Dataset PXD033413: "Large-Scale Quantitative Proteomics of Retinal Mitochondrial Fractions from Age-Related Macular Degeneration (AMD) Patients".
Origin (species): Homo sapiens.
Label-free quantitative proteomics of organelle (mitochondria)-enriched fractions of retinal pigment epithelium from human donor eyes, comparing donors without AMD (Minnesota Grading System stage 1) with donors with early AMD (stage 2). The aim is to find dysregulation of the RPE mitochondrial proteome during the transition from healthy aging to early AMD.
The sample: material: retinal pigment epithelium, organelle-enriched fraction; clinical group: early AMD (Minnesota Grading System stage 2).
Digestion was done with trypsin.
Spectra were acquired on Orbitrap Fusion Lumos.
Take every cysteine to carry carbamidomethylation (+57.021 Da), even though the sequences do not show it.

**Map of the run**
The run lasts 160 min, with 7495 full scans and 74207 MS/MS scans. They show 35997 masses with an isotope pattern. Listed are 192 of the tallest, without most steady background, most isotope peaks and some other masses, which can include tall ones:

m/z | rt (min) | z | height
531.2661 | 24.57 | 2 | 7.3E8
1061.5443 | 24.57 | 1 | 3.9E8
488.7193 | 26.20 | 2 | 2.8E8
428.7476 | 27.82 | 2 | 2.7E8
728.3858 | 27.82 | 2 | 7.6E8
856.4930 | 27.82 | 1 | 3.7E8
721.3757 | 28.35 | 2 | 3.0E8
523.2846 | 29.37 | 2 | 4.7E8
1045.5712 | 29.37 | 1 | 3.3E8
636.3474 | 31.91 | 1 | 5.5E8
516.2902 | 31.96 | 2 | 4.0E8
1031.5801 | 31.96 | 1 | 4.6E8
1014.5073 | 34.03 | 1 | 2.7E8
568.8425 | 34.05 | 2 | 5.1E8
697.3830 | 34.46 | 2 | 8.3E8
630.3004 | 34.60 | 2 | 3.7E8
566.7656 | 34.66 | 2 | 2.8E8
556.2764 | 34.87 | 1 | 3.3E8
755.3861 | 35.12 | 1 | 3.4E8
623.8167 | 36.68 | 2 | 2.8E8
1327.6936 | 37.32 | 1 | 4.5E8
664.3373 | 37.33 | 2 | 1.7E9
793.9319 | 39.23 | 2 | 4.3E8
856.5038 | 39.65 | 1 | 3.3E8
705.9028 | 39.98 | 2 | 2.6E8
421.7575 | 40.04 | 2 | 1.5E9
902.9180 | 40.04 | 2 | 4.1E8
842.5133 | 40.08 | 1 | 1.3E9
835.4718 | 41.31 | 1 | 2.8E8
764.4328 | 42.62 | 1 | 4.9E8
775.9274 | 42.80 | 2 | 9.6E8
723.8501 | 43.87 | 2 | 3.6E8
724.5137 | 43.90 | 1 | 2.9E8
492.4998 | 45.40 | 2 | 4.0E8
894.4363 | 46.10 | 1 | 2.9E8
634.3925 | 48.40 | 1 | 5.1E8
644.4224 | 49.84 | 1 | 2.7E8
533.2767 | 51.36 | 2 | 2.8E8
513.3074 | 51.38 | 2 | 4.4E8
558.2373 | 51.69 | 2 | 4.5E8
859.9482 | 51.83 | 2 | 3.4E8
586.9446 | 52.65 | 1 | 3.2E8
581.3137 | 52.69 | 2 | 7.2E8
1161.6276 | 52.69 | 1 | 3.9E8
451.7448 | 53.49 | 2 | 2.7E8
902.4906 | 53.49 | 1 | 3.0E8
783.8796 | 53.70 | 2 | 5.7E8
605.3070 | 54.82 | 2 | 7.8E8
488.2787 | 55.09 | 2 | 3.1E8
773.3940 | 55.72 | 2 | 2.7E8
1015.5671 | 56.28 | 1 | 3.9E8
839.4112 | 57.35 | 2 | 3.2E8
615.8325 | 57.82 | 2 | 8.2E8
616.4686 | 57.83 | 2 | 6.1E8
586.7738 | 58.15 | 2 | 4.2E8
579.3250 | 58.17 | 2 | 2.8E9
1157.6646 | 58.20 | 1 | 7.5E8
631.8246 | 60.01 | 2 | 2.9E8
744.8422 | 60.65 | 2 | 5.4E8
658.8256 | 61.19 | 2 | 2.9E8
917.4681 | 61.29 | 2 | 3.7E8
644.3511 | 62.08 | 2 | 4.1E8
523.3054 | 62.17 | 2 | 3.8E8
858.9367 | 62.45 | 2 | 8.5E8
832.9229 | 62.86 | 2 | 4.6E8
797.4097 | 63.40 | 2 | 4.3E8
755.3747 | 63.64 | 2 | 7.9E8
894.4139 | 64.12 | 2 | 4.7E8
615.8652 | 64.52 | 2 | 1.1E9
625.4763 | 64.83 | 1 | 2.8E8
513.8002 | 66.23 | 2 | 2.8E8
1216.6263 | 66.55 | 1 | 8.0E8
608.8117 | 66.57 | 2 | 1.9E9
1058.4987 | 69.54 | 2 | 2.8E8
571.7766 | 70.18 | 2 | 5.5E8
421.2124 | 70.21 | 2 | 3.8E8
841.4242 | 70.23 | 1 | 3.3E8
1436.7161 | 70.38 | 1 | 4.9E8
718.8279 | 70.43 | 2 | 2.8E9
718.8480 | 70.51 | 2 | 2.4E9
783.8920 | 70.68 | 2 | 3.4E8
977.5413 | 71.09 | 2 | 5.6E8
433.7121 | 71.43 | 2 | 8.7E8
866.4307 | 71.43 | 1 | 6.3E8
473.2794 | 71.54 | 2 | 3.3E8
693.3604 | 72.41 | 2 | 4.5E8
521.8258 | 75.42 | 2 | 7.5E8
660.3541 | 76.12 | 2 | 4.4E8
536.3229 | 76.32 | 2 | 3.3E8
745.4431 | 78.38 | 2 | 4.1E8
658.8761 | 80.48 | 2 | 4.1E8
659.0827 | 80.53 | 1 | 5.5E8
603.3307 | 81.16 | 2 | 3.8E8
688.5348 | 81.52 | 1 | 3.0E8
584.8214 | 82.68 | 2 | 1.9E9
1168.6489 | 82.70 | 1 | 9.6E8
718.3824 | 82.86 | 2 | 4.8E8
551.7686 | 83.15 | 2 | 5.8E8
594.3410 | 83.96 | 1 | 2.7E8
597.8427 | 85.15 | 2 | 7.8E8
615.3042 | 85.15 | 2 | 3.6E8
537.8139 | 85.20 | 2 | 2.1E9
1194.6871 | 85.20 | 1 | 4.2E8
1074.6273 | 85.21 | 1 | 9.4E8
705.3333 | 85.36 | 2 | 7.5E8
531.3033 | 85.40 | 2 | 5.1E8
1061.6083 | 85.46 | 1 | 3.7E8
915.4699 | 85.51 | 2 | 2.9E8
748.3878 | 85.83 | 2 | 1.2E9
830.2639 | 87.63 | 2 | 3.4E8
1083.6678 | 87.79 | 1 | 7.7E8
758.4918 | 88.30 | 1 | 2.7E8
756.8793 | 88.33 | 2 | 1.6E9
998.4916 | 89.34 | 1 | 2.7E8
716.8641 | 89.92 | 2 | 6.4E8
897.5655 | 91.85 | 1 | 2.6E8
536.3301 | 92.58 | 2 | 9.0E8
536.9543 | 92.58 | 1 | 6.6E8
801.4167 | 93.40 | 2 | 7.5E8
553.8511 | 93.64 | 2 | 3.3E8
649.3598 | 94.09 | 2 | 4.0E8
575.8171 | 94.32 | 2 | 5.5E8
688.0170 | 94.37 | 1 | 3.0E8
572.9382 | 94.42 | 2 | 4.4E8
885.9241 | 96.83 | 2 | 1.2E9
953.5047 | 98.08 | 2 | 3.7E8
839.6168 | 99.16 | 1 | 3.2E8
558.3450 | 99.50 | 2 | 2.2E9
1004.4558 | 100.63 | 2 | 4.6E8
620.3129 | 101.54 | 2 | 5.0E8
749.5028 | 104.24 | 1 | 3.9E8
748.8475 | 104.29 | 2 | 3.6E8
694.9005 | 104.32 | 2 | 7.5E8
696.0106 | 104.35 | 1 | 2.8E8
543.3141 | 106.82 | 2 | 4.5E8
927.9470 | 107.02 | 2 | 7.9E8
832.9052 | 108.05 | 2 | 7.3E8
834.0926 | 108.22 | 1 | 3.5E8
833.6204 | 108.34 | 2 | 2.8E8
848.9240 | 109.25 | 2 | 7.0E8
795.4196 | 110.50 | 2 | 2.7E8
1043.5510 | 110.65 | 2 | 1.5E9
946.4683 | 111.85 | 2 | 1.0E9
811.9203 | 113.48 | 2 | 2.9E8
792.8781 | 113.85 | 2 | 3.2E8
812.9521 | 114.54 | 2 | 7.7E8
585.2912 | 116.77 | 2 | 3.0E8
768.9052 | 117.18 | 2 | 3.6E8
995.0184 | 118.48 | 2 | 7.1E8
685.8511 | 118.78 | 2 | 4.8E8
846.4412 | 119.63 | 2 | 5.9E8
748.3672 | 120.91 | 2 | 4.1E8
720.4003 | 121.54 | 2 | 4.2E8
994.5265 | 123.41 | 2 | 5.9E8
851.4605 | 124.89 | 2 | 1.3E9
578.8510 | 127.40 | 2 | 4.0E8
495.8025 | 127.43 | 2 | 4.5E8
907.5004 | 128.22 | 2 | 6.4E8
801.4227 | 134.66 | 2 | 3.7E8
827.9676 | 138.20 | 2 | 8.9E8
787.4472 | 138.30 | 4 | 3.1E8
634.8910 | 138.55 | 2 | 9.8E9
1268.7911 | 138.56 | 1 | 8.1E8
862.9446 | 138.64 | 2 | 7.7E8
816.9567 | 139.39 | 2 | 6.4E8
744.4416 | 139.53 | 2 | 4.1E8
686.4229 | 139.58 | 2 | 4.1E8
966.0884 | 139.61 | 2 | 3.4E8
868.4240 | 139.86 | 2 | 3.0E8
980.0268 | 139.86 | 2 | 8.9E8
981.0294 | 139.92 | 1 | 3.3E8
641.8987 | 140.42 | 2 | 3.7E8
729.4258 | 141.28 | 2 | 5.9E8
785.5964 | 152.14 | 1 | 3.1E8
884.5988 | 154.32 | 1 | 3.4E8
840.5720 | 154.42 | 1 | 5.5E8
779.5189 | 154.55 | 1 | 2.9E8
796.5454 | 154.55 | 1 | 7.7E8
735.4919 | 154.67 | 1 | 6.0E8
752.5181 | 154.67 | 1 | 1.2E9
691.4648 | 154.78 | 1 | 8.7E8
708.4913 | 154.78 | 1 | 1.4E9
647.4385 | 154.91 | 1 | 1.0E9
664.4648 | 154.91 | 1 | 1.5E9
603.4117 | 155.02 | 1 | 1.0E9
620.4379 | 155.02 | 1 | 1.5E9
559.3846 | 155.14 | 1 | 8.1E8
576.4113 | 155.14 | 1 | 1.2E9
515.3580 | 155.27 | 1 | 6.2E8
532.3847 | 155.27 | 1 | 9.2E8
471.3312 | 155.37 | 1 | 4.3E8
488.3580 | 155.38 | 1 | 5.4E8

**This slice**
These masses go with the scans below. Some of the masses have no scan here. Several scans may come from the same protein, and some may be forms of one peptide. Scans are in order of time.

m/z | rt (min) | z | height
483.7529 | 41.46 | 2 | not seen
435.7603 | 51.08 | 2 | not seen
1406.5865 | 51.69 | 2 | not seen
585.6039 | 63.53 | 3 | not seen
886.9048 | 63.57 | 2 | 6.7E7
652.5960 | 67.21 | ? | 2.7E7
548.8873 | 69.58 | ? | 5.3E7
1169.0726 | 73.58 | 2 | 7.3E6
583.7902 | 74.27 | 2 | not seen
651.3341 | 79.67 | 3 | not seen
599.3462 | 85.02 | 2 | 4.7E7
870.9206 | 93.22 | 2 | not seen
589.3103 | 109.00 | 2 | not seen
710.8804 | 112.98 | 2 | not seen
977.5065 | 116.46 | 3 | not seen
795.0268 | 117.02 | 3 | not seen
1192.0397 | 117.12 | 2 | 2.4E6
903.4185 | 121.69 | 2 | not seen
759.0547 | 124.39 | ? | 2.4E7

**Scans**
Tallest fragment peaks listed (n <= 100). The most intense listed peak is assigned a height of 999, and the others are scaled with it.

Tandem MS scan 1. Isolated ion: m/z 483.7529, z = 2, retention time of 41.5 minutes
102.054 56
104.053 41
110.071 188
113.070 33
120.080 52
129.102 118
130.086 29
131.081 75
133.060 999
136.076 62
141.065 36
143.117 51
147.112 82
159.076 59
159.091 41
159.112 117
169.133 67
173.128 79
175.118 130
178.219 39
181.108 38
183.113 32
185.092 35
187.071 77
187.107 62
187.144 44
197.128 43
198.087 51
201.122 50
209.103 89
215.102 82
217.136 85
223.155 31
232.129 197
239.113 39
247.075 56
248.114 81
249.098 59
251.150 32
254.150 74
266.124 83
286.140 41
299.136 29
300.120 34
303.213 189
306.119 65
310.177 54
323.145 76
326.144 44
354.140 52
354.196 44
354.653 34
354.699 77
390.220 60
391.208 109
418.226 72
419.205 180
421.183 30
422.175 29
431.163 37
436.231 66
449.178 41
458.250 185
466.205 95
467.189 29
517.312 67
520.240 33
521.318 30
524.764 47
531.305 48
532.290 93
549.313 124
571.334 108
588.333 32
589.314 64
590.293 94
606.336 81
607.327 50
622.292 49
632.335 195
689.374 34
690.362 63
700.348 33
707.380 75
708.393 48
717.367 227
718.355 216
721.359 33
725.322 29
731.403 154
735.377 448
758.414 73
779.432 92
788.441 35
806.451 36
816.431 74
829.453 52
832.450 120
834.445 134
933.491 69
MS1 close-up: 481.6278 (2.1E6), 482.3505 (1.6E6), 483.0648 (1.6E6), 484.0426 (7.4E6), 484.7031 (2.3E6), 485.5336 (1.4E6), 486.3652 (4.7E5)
Shortlist:
- QHGLLGEVN [high]
Protein: Voltage-gated hydrogen channel 1 (HVCN1, Q96D96)
Marked peaks: 133.060: y1; 232.129: y2; 266.124: b2; 323.145: b3; 436.231: b4; 549.313: b5; 606.336: b6; 735.377: b7; 834.445: b8; 215.102: y2-17; 248.114: b2-18; 249.098: b2-17; 306.119: b3-17; 419.205: b4-17; 531.305: b5-18; 532.290: b5-17; 589.314: b6-17; 717.367: b7-18; 718.355: b7-17; 816.431: b8-18; 521.318: a5; 707.380: a7; 806.451: a8; 187.071: int GE; 286.140: int GEV; 102.054: immonium E; 110.071: immonium H
Apparently also in the isolation window: GTIMDTTVDVDKR/3 at m/z 484.24, with 159.076: b2; 175.118: y1; 303.213: y2; 517.312: y4; 632.335: y5; 731.403: y6; 832.450: y7

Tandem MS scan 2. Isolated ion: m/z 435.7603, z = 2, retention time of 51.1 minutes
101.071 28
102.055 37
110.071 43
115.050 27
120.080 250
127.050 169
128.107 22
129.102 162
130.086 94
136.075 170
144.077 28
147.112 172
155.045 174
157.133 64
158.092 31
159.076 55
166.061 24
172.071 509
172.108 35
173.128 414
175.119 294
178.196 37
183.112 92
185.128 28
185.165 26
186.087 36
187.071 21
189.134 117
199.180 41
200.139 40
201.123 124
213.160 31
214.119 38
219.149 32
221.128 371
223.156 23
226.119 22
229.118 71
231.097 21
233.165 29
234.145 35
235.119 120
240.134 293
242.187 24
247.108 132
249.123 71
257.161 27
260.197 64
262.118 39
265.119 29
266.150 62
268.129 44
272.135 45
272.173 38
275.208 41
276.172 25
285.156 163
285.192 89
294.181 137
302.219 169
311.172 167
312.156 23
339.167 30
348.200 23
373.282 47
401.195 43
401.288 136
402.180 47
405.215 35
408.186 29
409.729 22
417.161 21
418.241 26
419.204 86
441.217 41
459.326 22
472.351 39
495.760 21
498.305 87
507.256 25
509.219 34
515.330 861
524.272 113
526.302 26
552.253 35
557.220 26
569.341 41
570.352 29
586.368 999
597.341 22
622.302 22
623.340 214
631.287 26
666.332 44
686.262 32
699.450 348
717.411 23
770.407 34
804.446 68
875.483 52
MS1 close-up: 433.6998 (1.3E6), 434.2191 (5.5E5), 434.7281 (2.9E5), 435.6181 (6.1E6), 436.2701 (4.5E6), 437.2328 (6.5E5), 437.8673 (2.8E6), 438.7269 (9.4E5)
Shortlist:
- GNLANVIR[Methyl] [fairly high]
Protein: ADP/ATP translocase 1 (SLC25A4, P12235) (or a close relative)
Marked peaks: 189.134: y1; 302.219: y2; 401.288: y3; 515.330: y4; 586.368: y5; 699.450: y6; 172.071: b2; 285.156: b3; 172.108: y1-17; 285.192: y2-17; 498.305: y4-17; 569.341: y5-17; 155.045: b2-17; 268.129: b3-17; 339.167: b4-17; 144.077: a2; 257.161: a3

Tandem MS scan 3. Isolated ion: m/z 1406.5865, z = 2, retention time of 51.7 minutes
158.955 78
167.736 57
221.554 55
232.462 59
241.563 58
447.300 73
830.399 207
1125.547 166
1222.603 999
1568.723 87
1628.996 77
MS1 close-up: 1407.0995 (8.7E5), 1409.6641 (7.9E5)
Shortlist:
- WENEEEEEEEEQPPPTPVSGEEGR [low]
Protein: Voltage-gated hydrogen channel 1 (HVCN1, Q96D96), if the peptide is right
Marked peaks: 830.399: y8; 1125.547: y11; 1222.603: y12

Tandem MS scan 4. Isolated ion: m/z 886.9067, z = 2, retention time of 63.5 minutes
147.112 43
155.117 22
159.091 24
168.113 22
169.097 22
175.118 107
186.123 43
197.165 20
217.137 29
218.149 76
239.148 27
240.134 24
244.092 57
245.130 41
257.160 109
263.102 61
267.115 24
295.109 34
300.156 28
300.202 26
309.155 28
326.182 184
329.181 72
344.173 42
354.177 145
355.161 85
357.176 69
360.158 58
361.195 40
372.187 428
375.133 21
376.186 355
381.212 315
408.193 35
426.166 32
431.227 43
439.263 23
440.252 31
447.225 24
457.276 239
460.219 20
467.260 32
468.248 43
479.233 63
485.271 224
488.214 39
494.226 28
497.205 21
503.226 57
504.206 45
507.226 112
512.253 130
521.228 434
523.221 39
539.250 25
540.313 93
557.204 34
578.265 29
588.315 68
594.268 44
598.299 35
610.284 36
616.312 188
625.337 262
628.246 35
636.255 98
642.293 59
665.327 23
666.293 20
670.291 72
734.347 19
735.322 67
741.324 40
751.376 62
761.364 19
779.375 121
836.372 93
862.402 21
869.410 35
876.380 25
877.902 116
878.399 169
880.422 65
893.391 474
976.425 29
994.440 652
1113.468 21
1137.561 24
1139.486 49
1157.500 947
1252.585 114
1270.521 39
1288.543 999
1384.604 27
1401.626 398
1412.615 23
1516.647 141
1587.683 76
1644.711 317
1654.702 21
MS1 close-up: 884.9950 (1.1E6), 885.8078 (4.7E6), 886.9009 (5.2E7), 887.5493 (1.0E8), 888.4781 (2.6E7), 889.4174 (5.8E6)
Shortlist:
- KGADIMYTGTVDCWR [high]
Protein: ADP/ATP translocase 1 (SLC25A4, P12235) (or a close relative)
Marked peaks: 175.118: y1; 361.195: y2; 521.228: y3; 636.255: y4; 735.322: y5; 836.372: y6; 893.391: y7; 994.440: y8; 1157.500: y9; 1288.543: y10; 1401.626: y11; 1516.647: y12; 1587.683: y13; 1644.711: y14; 186.123: b2; 257.160: b3; 372.187: b4; 485.271: b5; 616.312: b6; 779.375: b7; 880.422: b8; 1137.561: b11; 1252.585: b12; 1412.615: b13; 344.173: y2-17; 504.206: y3-17; 976.425: y8-18; 1139.486: y9-18; 1270.521: y10-18; 1384.604: y11-17; 168.113: b2-18; 169.097: b2-17; 239.148: b3-18; 240.134: b3-17; 354.177: b4-18; 355.161: b4-17; 467.260: b5-18; 468.248: b5-17; 598.299: b6-18; 761.364: b7-18; 460.219: b9-18^2+; 457.276: a5; 588.315: a6; 751.376: a7; 877.902: parent-18^2+; 878.399: parent-17^2+; 217.137: int IM-28; 244.092: int GAD; 245.130: int IM; 267.115: int MY-28; 295.109: int MY; 300.156: int ADI; 357.176: int GADI; 360.158: int DIM; 375.133: int VDC; 408.193: int IMY; 523.221: int DIMY; 159.091: immonium W

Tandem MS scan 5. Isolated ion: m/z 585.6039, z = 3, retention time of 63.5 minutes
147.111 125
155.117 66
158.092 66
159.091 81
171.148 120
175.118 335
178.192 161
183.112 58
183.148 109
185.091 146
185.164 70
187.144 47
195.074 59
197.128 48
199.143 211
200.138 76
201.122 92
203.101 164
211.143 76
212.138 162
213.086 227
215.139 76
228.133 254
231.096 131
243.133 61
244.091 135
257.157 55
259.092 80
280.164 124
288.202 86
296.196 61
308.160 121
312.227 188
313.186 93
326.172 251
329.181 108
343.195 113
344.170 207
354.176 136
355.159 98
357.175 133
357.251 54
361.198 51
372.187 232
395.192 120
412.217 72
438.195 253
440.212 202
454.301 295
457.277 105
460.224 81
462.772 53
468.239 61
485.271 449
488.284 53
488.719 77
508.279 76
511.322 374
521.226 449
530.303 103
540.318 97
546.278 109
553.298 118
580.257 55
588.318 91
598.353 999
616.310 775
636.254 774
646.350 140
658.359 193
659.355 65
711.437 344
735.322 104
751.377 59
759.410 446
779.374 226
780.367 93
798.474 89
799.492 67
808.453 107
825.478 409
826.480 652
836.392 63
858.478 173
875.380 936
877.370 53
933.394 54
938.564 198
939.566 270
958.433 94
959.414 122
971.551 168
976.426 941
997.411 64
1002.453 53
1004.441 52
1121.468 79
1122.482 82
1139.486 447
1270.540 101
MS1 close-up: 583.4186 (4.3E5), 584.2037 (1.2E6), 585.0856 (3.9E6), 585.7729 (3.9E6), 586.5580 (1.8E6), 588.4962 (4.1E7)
Compared with scan 4, the neutral mass is about 18.01 Da lighter. The peaks in common include that scan's b5, b6, b7, y1, y2, y3, y4 and y5. Moved by the same mass: that scan's y7 to 875.380, y8 to 976.426, y9 to 1139.486, y10 to 1270.540.
Shortlist:
- KGADIMYTGT[Dehydrated]VDCWR [fairly high]
Protein: ADP/ATP translocase 1 (SLC25A4, P12235) (or a close relative)
Marked peaks: 175.118: y1; 361.198: y2; 521.226: y3; 636.254: y4; 735.322: y5; 875.380: y7; 438.195: y7^2+; 976.426: y8; 488.719: y8^2+; 1139.486: y9; 1270.540: y10; 257.157: b3; 372.187: b4; 485.271: b5; 616.310: b6; 779.374: b7; 158.092: y1-17; 344.170: y2-17; 1121.468: y9-18; 354.176: b4-18; 355.159: b4-17; 468.239: b5-17; 460.224: b9-18^2+; 457.277: a5; 588.318: a6; 751.377: a7; 155.117: int T[Dehydrated]V-28; 183.112: int T[Dehydrated]V; 244.091: int GAD; 357.175: int GADI; 159.091: immonium W

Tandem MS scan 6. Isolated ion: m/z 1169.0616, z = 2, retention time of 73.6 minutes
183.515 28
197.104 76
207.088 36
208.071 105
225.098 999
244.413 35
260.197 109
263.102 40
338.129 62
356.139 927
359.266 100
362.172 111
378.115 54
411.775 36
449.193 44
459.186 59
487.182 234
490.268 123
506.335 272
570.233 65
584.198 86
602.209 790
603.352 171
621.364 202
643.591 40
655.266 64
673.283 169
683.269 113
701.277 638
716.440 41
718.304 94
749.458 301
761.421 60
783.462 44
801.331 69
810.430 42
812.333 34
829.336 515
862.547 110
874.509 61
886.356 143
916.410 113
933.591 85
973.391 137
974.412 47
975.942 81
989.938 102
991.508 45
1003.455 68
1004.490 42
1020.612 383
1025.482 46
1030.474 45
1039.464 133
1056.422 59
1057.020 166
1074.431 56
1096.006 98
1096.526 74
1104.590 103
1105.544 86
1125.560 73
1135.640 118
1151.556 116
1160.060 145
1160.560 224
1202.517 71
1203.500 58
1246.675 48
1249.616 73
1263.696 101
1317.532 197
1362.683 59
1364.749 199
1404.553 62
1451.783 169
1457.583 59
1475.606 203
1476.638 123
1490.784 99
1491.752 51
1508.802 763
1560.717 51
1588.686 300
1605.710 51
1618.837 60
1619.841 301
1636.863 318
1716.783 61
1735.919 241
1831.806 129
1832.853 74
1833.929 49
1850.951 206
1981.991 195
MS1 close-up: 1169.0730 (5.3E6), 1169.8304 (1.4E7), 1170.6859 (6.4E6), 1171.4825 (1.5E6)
Shortlist:
- SHMMDVQGSTQDSAIKDFVLK [high]
Protein: Protein disulfide-isomerase A4 (PDIA4, P13667)
Marked peaks: 260.197: y2; 359.266: y3; 506.335: y4; 621.364: y5; 749.458: y6; 862.547: y7; 933.591: y8; 1020.612: y9; 1135.640: y10; 1263.696: y11; 1364.749: y12; 1451.783: y13; 1508.802: y14; 1636.863: y15; 1735.919: y16; 1850.951: y17; 1981.991: y18; 991.508: y18^2+; 1057.020: y19^2+; 1125.560: y20^2+; 225.098: b2; 356.139: b3; 487.182: b4; 602.209: b5; 701.277: b6; 829.336: b7; 886.356: b8; 973.391: b9; 1074.431: b10; 1317.532: b12; 1404.553: b13; 1475.606: b14; 1588.686: b15; 1716.783: b16; 1831.806: b17; 916.410: b17^2+; 989.938: b18^2+; 1039.464: b19^2+; 1096.006: b20^2+; 603.352: y5-18; 1246.675: y11-17; 1490.784: y14-18; 1618.837: y15-18; 1619.841: y15-17; 810.430: y15-17^2+; 1833.929: y17-17; 207.088: b2-18; 338.129: b3-18; 584.198: b5-18; 683.269: b6-18; 1056.422: b10-18; 1457.583: b14-18; 1030.474: b19-18^2+; 197.104: a2; 459.186: a4; 673.283: a6; 1160.060: parent-18^2+; 1160.560: parent-17^2+; 263.102: int DF; 362.172: int DFV; 378.115: int MMD; 490.268: int KDFV

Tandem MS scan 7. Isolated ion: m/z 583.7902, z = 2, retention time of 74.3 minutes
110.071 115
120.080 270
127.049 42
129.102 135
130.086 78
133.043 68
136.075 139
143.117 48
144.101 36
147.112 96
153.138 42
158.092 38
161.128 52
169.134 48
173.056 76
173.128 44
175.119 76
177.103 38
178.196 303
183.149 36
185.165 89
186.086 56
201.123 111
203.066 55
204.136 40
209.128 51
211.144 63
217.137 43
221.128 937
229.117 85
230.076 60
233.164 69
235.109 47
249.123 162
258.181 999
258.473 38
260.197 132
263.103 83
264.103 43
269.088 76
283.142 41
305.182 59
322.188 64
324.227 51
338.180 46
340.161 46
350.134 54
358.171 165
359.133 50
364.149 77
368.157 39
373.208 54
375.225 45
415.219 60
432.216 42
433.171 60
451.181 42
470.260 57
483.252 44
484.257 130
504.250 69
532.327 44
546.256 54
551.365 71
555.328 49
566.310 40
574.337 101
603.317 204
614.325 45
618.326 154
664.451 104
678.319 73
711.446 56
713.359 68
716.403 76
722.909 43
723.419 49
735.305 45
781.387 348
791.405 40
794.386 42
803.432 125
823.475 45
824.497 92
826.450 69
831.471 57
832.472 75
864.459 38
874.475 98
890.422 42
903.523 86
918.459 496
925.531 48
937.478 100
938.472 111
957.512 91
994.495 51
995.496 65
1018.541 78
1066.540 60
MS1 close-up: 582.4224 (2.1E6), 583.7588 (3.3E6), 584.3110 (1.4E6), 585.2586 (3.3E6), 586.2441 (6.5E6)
Shortlist: unknown

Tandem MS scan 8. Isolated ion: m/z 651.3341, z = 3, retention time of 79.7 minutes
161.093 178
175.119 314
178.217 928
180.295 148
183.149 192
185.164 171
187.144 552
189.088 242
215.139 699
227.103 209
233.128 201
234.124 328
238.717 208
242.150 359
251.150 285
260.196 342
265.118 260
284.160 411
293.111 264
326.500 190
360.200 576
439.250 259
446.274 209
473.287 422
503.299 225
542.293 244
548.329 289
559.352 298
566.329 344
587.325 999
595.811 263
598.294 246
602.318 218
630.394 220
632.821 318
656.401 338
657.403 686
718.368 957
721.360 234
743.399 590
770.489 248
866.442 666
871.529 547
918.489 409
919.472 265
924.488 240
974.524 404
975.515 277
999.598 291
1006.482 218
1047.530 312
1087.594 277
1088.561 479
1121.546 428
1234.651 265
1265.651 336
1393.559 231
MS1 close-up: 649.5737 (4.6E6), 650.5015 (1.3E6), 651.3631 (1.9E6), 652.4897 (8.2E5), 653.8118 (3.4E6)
Shortlist:
- KKENELYESLMNIANR [high]
Protein: Dual serine/threonine and tyrosine protein kinase (DSTYK, Q6XUX3)
Marked peaks: 175.119: y1; 360.200: y3; 473.287: y4; 587.325: y5; 718.368: y6; 918.489: y8; 1047.530: y9; 1121.546: b9; 1234.651: b10

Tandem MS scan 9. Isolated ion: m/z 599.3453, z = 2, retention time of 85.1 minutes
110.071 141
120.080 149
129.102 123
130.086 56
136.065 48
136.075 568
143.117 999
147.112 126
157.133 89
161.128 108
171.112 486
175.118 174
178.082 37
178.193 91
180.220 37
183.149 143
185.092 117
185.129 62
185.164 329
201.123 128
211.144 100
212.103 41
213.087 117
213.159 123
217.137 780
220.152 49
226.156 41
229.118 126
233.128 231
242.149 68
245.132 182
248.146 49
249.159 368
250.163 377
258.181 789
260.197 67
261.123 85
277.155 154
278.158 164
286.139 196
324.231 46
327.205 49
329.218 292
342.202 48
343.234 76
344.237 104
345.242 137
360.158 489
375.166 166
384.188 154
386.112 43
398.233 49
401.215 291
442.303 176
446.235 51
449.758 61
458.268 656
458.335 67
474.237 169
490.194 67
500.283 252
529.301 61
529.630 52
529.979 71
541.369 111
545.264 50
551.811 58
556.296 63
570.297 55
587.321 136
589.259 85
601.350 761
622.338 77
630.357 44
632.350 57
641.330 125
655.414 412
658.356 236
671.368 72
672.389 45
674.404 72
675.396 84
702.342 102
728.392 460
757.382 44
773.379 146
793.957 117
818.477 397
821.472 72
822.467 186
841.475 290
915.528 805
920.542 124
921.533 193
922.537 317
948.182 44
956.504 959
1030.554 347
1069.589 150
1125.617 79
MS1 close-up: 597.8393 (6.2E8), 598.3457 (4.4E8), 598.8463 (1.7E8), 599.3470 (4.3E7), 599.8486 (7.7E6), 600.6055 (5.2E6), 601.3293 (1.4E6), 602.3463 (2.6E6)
Shortlist: none found

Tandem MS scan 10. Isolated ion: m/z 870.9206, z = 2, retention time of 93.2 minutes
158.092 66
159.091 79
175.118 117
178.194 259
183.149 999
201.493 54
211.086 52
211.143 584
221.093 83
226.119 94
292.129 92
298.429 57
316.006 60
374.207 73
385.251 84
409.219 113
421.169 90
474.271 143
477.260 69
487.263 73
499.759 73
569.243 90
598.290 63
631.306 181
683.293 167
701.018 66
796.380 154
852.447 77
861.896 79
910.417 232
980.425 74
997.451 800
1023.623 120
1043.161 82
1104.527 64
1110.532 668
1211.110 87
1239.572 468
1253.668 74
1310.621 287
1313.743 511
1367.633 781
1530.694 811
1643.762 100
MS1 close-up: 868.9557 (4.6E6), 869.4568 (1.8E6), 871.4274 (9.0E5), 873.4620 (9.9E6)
Shortlist:
- PLYGAELSNLNCFSR [high]
Protein: Neuronal acetylcholine receptor subunit alpha-3 (CHRNA3, P32297)
Marked peaks: 175.118: y1; 409.219: y3; 569.243: y4; 683.293: y5; 796.380: y6; 910.417: y7; 997.451: y8; 1110.532: y9; 1239.572: y10; 1310.621: y11; 1367.633: y12; 1530.694: y13; 211.143: b2; 374.207: b3; 631.306: b6; 158.092: y1-17; 980.425: y8-17; 183.149: a2; 221.093: int YG; 292.129: int YGA; 421.169: int YGAE

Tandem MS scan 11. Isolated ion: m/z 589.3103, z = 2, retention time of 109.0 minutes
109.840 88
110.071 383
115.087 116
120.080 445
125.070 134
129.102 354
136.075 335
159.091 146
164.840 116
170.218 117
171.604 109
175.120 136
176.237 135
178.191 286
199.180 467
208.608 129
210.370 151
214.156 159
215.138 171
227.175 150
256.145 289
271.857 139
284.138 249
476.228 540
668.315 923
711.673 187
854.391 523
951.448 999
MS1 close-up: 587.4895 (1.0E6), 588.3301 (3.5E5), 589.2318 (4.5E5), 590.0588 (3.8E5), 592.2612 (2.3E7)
Shortlist:
- ILPWSWYGR [high]
Protein: EGF-like repeat and discoidin I-like domain-containing protein 3 (EDIL3, O43854)
Marked peaks: 175.120: y1; 668.315: y5; 854.391: y6; 951.448: y7; 476.228: y7^2+; 227.175: b2; 199.180: a2; 256.145: int PW-28; 284.138: int PW; 136.075: immonium Y; 159.091: immonium W

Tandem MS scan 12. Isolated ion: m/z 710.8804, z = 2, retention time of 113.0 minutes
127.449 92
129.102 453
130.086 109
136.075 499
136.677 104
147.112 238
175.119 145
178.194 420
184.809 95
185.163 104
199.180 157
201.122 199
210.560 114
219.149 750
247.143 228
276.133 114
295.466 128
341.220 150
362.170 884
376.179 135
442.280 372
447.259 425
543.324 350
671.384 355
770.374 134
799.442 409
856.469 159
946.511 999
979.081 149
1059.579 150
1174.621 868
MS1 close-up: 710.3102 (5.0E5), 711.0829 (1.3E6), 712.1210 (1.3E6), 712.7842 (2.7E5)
Shortlist:
- FVDIFQQTPLGR [high]
Protein: E3 ubiquitin-protein ligase RNF213 (RNF213, Q63HN8)
Marked peaks: 175.119: y1; 442.280: y4; 543.324: y5; 671.384: y6; 799.442: y7; 946.511: y8; 1174.621: y10; 247.143: b2; 362.170: b3; 219.149: a2; 276.133: int FQ

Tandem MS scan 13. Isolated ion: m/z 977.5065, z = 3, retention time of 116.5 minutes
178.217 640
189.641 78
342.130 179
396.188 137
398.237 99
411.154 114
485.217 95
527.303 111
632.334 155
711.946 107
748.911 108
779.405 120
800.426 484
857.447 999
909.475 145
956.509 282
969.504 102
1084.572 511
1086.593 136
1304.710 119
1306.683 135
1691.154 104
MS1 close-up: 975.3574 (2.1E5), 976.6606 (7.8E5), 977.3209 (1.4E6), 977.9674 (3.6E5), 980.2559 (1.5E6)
Shortlist: no confident match
Several fragments fit a peptide of similar m/z: GLGGLQPAQSPPLSPEDSLGAVGPASLEQR/3 at m/z 976.84, with 398.237: b5; 632.334: y5; 800.426: y7; 857.447: y8; 909.475: b10; 956.509: y9; 1084.572: y11

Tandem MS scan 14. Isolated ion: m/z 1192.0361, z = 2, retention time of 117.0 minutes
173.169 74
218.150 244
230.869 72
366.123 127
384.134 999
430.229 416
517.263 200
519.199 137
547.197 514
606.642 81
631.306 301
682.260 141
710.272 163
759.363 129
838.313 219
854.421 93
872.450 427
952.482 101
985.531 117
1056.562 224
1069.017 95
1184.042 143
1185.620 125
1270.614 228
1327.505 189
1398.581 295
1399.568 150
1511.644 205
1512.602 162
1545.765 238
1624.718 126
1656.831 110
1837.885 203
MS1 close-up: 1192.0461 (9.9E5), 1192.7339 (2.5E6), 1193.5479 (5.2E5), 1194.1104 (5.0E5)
Shortlist:
- DMHYYQSCLEAILQNSPDAK [high]
Protein: Ras-related GTP-binding protein A (RRAGA, Q7L523) (or a close relative)
Marked peaks: 218.150: y2; 430.229: y4; 517.263: y5; 631.306: y6; 759.363: y7; 872.450: y8; 985.531: y9; 1056.562: y10; 1185.620: y11; 1545.765: y14; 1069.017: y18^2+; 384.134: b3; 547.197: b4; 838.313: b6; 1327.505: b10; 1511.644: b12; 1624.718: b13; 366.123: b3-18; 519.199: a4

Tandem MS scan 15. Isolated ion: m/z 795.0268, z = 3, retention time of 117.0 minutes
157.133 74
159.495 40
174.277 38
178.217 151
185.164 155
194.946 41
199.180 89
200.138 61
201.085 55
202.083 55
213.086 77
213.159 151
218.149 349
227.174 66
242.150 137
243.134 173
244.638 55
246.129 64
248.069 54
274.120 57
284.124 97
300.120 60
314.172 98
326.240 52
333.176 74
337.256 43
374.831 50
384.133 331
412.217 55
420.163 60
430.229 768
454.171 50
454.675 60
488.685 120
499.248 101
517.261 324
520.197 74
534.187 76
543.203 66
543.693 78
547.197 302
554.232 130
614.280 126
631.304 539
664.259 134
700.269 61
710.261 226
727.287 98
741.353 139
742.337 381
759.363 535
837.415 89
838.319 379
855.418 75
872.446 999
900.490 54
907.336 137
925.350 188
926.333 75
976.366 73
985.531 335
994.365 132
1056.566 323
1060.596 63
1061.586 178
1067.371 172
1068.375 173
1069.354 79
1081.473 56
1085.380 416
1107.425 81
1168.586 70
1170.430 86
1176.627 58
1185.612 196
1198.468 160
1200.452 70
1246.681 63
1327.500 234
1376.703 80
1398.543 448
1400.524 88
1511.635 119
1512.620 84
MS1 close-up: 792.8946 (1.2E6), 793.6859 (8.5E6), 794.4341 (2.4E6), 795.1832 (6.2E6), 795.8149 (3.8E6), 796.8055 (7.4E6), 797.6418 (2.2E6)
Same neutral mass as scan 14, at another charge and at about the same time. Recurring here: that scan's y4, y5, y6, y7, y8, y9, y10 and y11.
Shortlist:
- DMHYYQSCLEAILQNSPDAK [high]
Protein: Ras-related GTP-binding protein A (RRAGA, Q7L523) (or a close relative)
Marked peaks: 218.149: y2; 333.176: y3; 430.229: y4; 517.261: y5; 631.304: y6; 759.363: y7; 872.446: y8; 985.531: y9; 1056.566: y10; 1185.612: y11; 837.415: y15^2+; 384.133: b3; 547.197: b4; 710.261: b5; 838.319: b6; 925.350: b7; 1085.380: b8; 1198.468: b9; 1327.500: b10; 664.259: b10^2+; 1398.543: b11; 1511.635: b12; 200.138: y2-18; 412.217: y4-18; 499.248: y5-18; 614.280: y6-17; 741.353: y7-18; 742.337: y7-17; 855.418: y8-17; 1168.586: y11-17; 907.336: b7-18; 454.171: b7-18^2+; 1067.371: b8-18; 534.187: b8-18^2+; 199.180: int IL-28; 201.085: int EA; 202.083: int NS; 213.086: int PD; 227.174: int IL; 242.150: int LQ; 243.134: int LE; 246.129: int CL-28; 248.069: int SC; 274.120: int CL; 284.124: int PDA; 300.120: int SPD; 314.172: int LEA; 1068.375: b8-18 13C

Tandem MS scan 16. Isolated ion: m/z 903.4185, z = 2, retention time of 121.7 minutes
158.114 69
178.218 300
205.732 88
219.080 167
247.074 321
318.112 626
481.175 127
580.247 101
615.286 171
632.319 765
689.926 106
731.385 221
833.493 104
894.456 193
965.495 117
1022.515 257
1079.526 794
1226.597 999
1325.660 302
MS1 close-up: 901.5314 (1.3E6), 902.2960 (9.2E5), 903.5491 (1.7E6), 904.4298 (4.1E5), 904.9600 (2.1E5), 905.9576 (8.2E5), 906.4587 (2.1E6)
Shortlist:
- DMAYVFGGAYVPLSCR [high]
Protein: Vacuolar protein sorting-associated protein 33B (VPS33B, Q9H267)
Marked peaks: 632.319: y5; 731.385: y6; 894.456: y7; 965.495: y8; 1022.515: y9; 1079.526: y10; 1226.597: y11; 1325.660: y12; 247.074: b2; 318.112: b3; 481.175: b4; 580.247: b5; 615.286: y5-17; 219.080: a2

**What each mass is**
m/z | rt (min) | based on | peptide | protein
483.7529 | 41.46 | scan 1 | QHGLLGEVN | HVCN1
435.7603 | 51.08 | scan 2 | GNLANVIR[Methyl] | SLC25A4 (or a close relative)
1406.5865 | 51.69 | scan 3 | WENEEEEEEEEQPPPTPVSGEEGR (uncertain) | HVCN1, if the peptide is right
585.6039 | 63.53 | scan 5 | KGADIMYTGT[Dehydrated]VDCWR | SLC25A4 (or a close relative)
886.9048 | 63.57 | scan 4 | KGADIMYTGTVDCWR | SLC25A4 (or a close relative)
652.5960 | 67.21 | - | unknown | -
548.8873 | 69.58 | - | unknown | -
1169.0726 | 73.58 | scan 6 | SHMMDVQGSTQDSAIKDFVLK | PDIA4
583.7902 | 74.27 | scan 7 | unknown | -
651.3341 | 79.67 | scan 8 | KKENELYESLMNIANR | DSTYK
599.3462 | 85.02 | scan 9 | unknown | -
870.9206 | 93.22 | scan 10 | PLYGAELSNLNCFSR | CHRNA3
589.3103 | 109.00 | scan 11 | ILPWSWYGR | EDIL3
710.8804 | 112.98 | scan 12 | FVDIFQQTPLGR | RNF213
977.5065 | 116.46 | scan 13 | unknown | -
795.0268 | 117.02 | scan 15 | DMHYYQSCLEAILQNSPDAK | RRAGA (or a close relative)
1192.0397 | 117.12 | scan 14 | DMHYYQSCLEAILQNSPDAK | RRAGA (or a close relative)
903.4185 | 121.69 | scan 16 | DMAYVFGGAYVPLSCR | VPS33B
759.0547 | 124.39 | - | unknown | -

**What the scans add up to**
- Scans 2, 4 and 5: 2 peptides of ADP/ATP translocase 1 (SLC25A4, P12235). These scans cover residues 73-80 and 245-259 of its 298 residues. Each could also come from a close relative.